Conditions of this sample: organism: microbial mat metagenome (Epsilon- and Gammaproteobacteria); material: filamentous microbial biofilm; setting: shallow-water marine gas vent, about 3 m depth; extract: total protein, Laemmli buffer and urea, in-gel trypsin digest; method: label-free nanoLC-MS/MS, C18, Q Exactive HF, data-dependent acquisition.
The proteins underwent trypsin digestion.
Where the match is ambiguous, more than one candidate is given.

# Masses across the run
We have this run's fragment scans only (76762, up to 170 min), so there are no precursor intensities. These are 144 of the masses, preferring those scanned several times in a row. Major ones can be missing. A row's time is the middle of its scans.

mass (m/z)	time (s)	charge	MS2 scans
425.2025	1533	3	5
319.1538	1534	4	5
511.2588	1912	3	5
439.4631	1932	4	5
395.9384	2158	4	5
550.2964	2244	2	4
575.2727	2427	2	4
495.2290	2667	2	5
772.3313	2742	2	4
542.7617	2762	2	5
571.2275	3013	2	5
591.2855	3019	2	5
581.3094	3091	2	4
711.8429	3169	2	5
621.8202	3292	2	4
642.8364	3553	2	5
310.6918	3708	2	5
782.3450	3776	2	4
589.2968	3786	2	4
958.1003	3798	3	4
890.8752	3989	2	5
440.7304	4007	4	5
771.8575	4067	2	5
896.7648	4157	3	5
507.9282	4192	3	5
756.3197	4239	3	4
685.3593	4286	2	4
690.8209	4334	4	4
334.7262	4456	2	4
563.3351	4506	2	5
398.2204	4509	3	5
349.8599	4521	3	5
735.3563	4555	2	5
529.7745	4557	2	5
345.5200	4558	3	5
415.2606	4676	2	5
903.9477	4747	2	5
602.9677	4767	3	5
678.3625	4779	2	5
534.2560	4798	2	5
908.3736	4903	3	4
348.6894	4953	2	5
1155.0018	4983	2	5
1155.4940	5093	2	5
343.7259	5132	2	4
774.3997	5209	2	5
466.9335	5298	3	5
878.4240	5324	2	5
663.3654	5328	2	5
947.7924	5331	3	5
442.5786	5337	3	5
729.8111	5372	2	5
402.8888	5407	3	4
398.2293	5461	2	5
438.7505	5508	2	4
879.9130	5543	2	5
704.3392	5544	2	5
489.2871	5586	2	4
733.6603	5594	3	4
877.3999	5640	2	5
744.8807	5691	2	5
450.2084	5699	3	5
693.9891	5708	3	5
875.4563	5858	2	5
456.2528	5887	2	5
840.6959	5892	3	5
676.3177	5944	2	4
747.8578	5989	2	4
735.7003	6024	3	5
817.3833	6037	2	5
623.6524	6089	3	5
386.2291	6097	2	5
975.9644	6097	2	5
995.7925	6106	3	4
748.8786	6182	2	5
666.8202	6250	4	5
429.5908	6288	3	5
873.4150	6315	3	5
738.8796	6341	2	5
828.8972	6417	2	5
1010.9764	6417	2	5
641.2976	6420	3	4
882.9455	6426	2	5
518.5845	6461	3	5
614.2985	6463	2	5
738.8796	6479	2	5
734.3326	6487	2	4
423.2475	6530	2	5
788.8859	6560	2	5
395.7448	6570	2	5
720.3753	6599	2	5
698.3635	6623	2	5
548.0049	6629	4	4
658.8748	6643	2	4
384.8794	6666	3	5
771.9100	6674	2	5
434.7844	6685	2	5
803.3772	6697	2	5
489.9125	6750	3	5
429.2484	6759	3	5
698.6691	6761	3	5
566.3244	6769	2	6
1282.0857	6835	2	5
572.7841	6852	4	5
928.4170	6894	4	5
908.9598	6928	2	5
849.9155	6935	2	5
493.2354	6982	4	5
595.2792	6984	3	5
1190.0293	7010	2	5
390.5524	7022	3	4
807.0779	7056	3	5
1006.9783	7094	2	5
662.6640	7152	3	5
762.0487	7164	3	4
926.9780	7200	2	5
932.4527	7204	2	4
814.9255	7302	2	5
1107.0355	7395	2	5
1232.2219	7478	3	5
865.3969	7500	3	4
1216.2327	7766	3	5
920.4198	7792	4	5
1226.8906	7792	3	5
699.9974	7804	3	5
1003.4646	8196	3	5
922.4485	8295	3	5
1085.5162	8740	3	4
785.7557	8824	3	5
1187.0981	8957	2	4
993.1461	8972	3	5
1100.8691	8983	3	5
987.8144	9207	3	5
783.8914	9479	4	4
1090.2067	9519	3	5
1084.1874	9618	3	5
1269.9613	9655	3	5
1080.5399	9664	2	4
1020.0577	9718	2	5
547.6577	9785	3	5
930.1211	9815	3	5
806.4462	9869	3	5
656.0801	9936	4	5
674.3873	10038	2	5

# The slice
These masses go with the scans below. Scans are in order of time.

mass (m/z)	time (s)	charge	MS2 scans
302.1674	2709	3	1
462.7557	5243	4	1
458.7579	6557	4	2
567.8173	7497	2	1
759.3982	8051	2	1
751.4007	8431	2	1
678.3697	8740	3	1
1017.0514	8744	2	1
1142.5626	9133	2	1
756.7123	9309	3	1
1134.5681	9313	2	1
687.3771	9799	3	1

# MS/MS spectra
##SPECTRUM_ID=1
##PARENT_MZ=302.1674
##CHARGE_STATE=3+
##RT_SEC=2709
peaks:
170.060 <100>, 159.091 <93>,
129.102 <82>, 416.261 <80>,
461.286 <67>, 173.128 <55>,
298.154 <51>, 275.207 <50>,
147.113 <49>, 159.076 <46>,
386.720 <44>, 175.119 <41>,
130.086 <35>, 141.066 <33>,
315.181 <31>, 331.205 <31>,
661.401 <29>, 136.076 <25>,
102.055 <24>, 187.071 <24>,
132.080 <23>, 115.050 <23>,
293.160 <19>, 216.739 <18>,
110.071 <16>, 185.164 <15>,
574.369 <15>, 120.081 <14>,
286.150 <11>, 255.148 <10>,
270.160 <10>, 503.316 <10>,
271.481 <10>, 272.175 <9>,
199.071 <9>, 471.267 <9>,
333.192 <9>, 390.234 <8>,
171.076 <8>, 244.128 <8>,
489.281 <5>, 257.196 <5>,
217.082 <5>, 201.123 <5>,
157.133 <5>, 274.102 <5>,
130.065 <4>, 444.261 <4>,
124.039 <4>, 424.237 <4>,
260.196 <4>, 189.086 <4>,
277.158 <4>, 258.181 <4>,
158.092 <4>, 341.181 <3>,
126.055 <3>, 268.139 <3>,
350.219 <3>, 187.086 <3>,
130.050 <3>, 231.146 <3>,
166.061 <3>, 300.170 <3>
Candidate peptides:
1. GGESIWKK | high
Interpreted peaks:
102.055,E immonium
115.050,b2+
129.102,y1-H2O+
130.086,y1-NH3+
147.113,y1+
159.091,W immonium
231.146,y3++
257.196,y2-H2O+
258.181,y2-NH3+
274.102,internal GES
275.207,y2+
331.205,y5++
386.720,y6-H2O++
424.237,y7++
444.261,y3-NH3+
461.286,y3+
574.369,y4+
661.401,y5+

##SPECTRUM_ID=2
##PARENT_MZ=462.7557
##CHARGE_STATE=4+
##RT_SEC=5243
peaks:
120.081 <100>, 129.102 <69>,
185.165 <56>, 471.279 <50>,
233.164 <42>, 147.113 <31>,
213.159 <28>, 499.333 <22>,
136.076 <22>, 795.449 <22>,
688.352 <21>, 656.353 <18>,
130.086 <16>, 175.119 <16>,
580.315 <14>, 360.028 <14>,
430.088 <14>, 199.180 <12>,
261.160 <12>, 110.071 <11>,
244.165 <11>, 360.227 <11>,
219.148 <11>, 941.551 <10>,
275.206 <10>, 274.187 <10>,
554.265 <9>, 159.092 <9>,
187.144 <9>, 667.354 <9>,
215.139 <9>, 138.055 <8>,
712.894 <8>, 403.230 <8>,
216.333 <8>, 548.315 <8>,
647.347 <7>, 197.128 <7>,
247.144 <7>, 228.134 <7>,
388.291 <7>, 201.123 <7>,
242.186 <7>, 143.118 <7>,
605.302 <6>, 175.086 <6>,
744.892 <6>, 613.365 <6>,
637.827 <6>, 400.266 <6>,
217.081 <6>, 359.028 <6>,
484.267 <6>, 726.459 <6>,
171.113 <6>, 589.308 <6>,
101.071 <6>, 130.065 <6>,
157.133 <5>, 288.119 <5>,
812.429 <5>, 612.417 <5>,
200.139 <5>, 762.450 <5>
Candidate peptides:
1. IVFLTDAM(+15.99)PNRGELKK | high
Interpreted peaks:
120.081,F immonium
129.102,y1-H2O+
130.086,y1-NH3+
147.113,y1+
185.165,a2+
187.144,internal LT-CO
197.128,internal LT-H2O
213.159,b2+
215.139,internal LT
217.081,internal TD
219.148,internal VF-CO
233.164,internal FL-CO
242.186,internal LK
247.144,internal VF
261.160,internal FL
275.206,y2+
288.119,internal TDA
360.227,b3+
388.291,y3+
471.279,y8++
548.315,y10-CH4SO++
554.265,internal PNRGE
580.315,y10++
637.827,b11++
656.353,y12-CH4SO++
667.354,internal PNRGEL
688.352,y12++
712.894,y13-CH4SO++
744.892,y13++
941.551,y8+

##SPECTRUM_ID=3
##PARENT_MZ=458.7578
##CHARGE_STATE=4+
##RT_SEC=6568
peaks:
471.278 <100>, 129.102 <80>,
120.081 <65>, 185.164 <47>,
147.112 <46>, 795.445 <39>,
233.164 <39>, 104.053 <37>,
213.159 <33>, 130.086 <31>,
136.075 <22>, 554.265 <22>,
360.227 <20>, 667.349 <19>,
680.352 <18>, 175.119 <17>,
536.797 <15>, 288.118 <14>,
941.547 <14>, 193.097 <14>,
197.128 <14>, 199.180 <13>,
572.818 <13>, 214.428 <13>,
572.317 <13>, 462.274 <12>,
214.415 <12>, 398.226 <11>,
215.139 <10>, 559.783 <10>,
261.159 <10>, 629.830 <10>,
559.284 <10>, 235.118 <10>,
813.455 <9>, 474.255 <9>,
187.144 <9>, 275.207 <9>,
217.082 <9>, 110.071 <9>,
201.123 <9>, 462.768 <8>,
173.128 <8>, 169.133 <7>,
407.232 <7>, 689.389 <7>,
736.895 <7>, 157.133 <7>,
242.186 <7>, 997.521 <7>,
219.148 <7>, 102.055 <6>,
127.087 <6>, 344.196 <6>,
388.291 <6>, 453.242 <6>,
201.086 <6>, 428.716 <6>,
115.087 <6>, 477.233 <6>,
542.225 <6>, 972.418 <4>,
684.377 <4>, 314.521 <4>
Against scan 2, this peptide measures about 15.99 Da lighter. Recurring here: that scan's b2+, b3+, y1+, y2+, y3+, y8+ and y8++. Moved by the same mass, divided by the ion's charge: that scan's b11++ to 629.830, y10++ to 572.317, y12++ to 680.352, y13++ to 736.895.
Candidate peptides:
1. IVFLTDAMPNRGELKK | high
Interpreted peaks:
102.055,E immonium
104.053,M immonium
120.081,F immonium
129.102,y1-H2O+
130.086,y1-NH3+
147.112,y1+
185.164,a2+
187.144,internal LT-CO
197.128,internal LT-H2O
213.159,b2+
215.139,internal LT
217.082,internal TD
233.164,internal FL-CO
242.186,internal LK
261.159,internal FL
275.207,y2+
288.118,internal TDA
314.521,y8+++
360.227,b3+
388.291,y3+
462.274,y8-H2O++
462.768,y8-NH3++
471.278,y8++
477.233,internal FLTD
536.797,y9++
554.265,internal PNRGE
572.317,y10++
572.818,y10++ isotope
629.830,b11++
667.349,internal PNRGEL
680.352,y12++
689.389,b6+
736.895,y13++
941.547,y8+

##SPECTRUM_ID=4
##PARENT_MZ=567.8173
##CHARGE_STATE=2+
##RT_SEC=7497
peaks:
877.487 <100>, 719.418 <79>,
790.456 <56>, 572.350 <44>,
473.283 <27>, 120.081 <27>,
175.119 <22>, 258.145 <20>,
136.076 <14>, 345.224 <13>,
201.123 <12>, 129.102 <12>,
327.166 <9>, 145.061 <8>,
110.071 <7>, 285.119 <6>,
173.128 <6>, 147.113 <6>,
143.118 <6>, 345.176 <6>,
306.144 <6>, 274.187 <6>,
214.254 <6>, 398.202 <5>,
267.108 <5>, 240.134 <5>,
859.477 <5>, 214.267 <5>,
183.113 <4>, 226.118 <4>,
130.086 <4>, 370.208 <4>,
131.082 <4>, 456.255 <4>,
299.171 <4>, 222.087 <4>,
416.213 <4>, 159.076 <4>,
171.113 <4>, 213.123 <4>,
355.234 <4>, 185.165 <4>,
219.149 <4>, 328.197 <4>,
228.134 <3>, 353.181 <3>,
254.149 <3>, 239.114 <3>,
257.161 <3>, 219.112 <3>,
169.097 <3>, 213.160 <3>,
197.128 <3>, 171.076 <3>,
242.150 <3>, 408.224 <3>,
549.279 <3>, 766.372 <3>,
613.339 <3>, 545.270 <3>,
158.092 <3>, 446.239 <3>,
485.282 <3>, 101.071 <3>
Candidate peptides:
1. SGLSAFVQAVR | high
Interpreted peaks:
101.071,Q immonium
120.081,F immonium
131.082,internal SA-CO
143.118,internal GL-CO
145.061,b2+
158.092,y1-NH3+
159.076,internal SA
171.113,internal GL
173.128,internal LS-CO
175.119,y1+
183.113,internal LS-H2O
201.123,internal LS
219.112,internal AF
228.134,internal VQ
240.134,b3-H2O+
257.161,y2-NH3+
258.145,b3+
274.187,y2+
299.171,internal VQA
306.144,internal SAF
327.166,b4-H2O+
328.197,y3-NH3+
345.176,b4+
345.224,y3+
398.202,b5-H2O+
416.213,b5+
446.239,internal AFVQ
456.255,y4-NH3+
473.283,y4+
545.270,b6-H2O+
572.350,y5+
719.418,y6+
790.456,y7+
859.477,y8-H2O+
877.487,y8+

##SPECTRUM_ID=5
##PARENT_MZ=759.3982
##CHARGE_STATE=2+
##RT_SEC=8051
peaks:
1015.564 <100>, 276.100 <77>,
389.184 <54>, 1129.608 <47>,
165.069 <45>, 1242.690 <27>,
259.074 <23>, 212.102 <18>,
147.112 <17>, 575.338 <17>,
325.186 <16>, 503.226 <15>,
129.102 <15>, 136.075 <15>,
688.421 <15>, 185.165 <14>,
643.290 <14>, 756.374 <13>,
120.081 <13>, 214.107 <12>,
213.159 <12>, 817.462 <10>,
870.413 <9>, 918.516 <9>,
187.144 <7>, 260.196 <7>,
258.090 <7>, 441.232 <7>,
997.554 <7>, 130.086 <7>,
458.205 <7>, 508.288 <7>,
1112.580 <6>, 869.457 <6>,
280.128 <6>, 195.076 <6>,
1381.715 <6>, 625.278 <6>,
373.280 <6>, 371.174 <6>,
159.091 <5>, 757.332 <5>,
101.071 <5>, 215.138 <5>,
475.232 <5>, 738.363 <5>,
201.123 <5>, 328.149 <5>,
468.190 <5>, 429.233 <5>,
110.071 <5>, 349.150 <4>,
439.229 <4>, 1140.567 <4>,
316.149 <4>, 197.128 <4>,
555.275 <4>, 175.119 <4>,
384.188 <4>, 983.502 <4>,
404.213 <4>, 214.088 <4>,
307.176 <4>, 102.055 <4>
Candidate peptides:
1. M(+15.99)QLNPTEISDLIK | high
Interpreted peaks:
101.071,Q immonium
102.055,E immonium
129.102,y1-H2O+
130.086,y1-NH3+
147.112,y1+
201.123,internal IS
212.102,b2-CH4SO+
258.090,b2-H2O+
259.074,b2-NH3+
260.196,y2+
276.100,b2+
316.149,internal ISD
325.186,b3-CH4SO+
328.149,internal PTE
371.174,b3-H2O+
373.280,y3+
389.184,b3+
429.233,internal ISDL
439.229,b4-CH4SO+
441.232,internal PTEI
475.232,a4+
503.226,b4+
508.288,y9++
575.338,y5+
643.290,internal PTEISD
688.421,y6+
817.462,y7+
918.516,y8+
997.554,y9-H2O+
1015.564,y9+
1112.580,y10-NH3+
1129.608,y10+
1242.690,y11+

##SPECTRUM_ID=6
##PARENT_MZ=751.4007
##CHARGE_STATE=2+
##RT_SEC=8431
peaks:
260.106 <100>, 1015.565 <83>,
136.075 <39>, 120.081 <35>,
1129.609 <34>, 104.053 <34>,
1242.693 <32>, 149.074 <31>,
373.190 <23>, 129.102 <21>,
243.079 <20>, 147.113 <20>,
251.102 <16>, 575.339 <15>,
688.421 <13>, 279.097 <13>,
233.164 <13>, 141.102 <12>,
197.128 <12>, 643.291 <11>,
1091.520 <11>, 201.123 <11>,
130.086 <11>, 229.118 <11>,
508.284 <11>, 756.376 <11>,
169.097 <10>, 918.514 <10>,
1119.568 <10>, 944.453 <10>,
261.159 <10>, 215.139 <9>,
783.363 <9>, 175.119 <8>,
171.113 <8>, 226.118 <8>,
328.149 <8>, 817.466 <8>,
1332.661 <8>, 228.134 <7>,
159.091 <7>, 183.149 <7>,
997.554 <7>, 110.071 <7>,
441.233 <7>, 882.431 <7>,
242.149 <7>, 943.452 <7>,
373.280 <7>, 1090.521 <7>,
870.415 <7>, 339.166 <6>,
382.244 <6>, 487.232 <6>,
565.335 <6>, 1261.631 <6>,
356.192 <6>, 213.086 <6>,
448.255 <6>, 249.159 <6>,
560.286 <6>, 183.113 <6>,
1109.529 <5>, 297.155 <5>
Relative to scan 5, the neutral mass is about 15.99 Da lighter. Recurring here: scan 5's y5+, y6+, y7+, y8+, y9+, y9++, y10+ and y11+. Shifted by that mass: scan 5's b2+ to 260.106, b3+ to 373.190, b4+ to 487.232.
Candidate peptides:
1. MQLNPTEISDLIK | high
Interpreted peaks:
104.053,M immonium
129.102,y1-H2O+
130.086,y1-NH3+
147.113,y1+
183.113,internal IS-H2O
201.123,internal IS
228.134,internal LN
229.118,internal DL
242.149,internal QL
243.079,b2-NH3+
260.106,b2+
328.149,internal PTE
356.192,internal QLN
373.190,b3+
373.280,y3+
441.233,internal PTEI
487.232,b4+
508.284,y9++
575.339,y5+
643.291,internal PTEISD
688.421,y6+
817.466,y7+
918.514,y8+
997.554,y9-H2O+
1015.565,y9+
1129.609,y10+
1242.693,y11+

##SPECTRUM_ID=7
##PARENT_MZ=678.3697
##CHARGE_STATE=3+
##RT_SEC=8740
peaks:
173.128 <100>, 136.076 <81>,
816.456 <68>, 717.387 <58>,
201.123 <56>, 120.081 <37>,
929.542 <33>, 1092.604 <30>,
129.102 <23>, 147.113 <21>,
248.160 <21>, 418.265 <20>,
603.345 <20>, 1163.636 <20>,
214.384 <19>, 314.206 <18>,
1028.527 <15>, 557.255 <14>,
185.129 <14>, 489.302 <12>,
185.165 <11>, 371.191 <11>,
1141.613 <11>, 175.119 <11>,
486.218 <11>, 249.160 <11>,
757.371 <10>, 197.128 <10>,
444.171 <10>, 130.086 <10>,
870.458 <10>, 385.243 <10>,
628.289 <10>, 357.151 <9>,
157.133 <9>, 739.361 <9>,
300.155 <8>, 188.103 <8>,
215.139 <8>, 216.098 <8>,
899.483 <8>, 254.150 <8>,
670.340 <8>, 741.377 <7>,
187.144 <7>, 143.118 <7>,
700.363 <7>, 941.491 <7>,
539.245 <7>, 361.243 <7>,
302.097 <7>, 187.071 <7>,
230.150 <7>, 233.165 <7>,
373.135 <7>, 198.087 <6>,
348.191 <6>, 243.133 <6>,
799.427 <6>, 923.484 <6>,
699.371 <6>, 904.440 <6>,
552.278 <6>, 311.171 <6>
Candidate peptides: no reliable match

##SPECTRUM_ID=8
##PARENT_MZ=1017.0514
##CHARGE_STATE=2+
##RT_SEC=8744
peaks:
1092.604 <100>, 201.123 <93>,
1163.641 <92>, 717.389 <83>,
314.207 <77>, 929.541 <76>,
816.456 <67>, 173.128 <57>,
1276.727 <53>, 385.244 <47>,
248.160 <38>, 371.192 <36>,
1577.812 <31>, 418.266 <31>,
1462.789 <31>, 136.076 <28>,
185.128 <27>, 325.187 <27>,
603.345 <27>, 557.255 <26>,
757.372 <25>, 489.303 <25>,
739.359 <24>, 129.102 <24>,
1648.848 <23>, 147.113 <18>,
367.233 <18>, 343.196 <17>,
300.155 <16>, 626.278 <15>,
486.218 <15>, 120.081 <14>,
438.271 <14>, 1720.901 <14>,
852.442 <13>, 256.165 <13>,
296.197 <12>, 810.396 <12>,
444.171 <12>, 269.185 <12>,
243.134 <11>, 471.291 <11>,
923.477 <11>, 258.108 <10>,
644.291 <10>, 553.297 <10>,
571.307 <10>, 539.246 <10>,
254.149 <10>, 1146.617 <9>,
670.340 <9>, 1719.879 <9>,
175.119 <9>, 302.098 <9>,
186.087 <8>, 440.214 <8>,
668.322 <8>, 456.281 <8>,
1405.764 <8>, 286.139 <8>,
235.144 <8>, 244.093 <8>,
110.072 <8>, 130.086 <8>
Candidate peptides: unassigned

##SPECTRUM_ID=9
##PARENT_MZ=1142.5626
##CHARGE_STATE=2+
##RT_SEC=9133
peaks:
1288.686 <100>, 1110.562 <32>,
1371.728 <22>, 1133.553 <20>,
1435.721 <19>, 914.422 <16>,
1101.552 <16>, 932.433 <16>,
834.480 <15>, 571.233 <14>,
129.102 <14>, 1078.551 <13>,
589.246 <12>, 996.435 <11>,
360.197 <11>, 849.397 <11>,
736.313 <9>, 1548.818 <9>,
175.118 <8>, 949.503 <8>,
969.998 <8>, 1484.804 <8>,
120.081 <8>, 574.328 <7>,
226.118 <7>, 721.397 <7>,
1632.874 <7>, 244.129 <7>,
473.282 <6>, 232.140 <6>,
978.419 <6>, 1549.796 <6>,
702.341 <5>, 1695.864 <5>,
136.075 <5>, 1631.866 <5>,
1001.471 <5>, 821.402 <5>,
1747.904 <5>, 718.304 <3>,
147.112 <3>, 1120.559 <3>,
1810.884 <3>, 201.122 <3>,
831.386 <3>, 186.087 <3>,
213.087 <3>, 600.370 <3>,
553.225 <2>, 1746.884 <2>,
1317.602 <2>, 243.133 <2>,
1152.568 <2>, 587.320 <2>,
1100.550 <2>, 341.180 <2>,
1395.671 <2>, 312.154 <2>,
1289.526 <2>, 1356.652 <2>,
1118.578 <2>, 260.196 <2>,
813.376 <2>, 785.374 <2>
Candidate peptides:
1. ETDKDFLM(+15.99)PIEDIFTIQGR | high
Interpreted peaks:
120.081,F immonium
175.118,y1+
186.087,internal QG
213.087,b2-H2O+
232.140,y2+
243.133,internal IE
244.129,internal DK
360.197,y3+
473.282,y4+
571.233,b5-H2O+
574.328,y5+
587.320,y10-H2O++
589.246,b5+
718.304,b6-H2O+
721.397,y6+
736.313,b6+
821.402,a7+
831.386,b7-H2O+
834.480,y7+
849.397,b7+
932.433,b8-CH4SO+
949.503,y8+
969.998,y16++
978.419,b8-H2O+
996.435,b8+
1078.551,y9+
1110.562,precursor-CH4SO++
1133.553,precursor-H2O++
1288.686,y11+
1317.602,b11-H2O+
1371.728,y12-CH4SO+
1435.721,y12+
1484.804,y13-CH4SO+
1548.818,y13+
1631.866,y14-CH4SO+
1632.874,y14-CH4SO+ isotope
1695.864,y14+
1810.884,y15+

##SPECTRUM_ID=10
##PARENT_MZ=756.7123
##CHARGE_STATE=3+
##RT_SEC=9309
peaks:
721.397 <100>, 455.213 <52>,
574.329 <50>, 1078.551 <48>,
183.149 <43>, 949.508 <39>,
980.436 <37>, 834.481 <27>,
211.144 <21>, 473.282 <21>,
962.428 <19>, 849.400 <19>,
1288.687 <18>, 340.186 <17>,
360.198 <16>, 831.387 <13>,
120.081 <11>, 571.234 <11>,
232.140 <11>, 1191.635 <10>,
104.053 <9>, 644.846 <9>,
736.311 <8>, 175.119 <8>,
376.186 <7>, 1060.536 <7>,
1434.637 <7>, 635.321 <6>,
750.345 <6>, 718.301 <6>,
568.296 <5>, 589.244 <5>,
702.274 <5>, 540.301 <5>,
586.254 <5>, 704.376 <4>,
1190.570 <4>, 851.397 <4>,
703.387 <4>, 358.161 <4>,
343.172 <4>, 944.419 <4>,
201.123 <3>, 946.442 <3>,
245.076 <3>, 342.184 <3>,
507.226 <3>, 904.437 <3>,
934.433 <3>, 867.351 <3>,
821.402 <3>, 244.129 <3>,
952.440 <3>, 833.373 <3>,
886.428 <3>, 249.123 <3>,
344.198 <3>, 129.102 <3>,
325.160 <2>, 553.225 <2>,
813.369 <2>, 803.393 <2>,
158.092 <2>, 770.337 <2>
Compared with scan 9, this peptide measures about 16.00 Da lighter. Shared peaks include that scan's y3+, y4+, y5+, y6+, y7+, y8+, y9+ and y11+. Moved by the same mass: scan 9's b8+ to 980.436.
Candidate peptides:
1. ETDKDFLMPIEDIFTIQGR | high
Interpreted peaks:
104.053,M immonium
120.081,F immonium
158.092,y1-NH3+
175.119,y1+
183.149,internal PI-CO
211.144,internal PI
232.140,y2+
244.129,internal DK
245.076,internal ED
249.123,internal FT
340.186,internal PIE
342.184,internal LMP
343.172,y3-NH3+
358.161,internal IED
360.198,y3+
376.186,internal DFL
455.213,internal PIED
473.282,y4+
507.226,internal DFLM
568.296,internal PIEDI
571.234,b5-H2O+
574.329,y5+
589.244,b5+
644.846,y11++
703.387,y6-H2O+
704.376,y6-NH3+
718.301,b6-H2O+
721.397,y6+
736.311,b6+
821.402,a7+
831.387,b7-H2O+
834.481,y7+
849.400,b7+
949.508,y8+
952.440,a8+
962.428,b8-H2O+
980.436,b8+
1060.536,y9-H2O+
1078.551,y9+
1190.570,b10+
1191.635,y10+
1288.687,y11+
1434.637,b12+

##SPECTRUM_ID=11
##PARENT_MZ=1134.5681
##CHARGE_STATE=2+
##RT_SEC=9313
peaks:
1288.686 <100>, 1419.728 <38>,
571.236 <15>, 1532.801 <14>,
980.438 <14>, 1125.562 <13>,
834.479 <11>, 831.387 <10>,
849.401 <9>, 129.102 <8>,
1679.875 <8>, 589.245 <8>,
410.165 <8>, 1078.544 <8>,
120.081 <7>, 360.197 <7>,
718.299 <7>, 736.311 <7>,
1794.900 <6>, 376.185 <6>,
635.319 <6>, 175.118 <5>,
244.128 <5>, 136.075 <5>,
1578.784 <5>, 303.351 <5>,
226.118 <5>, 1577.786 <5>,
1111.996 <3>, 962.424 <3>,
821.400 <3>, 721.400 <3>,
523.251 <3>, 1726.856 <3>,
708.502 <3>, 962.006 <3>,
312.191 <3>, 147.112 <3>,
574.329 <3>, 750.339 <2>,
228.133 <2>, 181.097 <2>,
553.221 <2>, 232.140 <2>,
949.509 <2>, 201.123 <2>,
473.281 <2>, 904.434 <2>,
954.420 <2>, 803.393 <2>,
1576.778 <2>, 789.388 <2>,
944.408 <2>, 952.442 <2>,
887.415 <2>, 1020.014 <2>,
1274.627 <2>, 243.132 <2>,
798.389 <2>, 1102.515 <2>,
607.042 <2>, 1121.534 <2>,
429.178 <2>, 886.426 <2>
Same neutral mass as scan 10, in a different charge state and at about the same time. Shared peaks include that scan's y3+, y4+, y5+, y6+, y7+, y8+, y9+ and y11+.
Candidate peptides:
1. ETDKDFLMPIEDIFTIQGR | high
Interpreted peaks:
120.081,F immonium
175.118,y1+
232.140,y2+
243.132,internal IE
244.128,internal DK
360.197,y3+
376.185,internal DFL
473.281,y4+
571.236,b5-H2O+
574.329,y5+
589.245,b5+
718.299,b6-H2O+
721.400,y6+
736.311,b6+
821.400,a7+
831.387,b7-H2O+
834.479,y7+
849.401,b7+
949.509,y8+
952.442,a8+
962.006,y16++
962.424,b8-H2O+
980.438,b8+
1078.544,y9+
1125.562,precursor-H2O++
1288.686,y11+
1419.728,y12+
1532.801,y13+
1679.875,y14+
1794.900,y15+

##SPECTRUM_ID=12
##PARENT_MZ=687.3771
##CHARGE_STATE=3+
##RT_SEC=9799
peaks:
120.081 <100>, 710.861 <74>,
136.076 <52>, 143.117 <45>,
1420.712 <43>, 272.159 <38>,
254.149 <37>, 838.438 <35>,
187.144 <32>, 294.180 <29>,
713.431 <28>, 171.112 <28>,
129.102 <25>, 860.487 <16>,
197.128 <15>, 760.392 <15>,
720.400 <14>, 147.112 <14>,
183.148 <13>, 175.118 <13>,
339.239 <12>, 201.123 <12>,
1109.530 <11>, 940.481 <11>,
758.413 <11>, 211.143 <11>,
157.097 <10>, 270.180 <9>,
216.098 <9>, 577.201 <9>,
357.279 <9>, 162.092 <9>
Candidate peptides: unknown

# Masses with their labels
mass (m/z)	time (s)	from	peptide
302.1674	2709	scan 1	GGESIWKK
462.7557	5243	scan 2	IVFLTDAM(+15.99)PNRGELKK
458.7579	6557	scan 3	IVFLTDAMPNRGELKK
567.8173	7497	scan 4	SGLSAFVQAVR
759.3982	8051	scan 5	M(+15.99)QLNPTEISDLIK
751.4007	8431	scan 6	MQLNPTEISDLIK
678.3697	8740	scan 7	unknown
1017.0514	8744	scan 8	unknown
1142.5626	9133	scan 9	ETDKDFLM(+15.99)PIEDIFTIQGR
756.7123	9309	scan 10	ETDKDFLMPIEDIFTIQGR
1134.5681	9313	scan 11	ETDKDFLMPIEDIFTIQGR
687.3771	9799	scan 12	unknown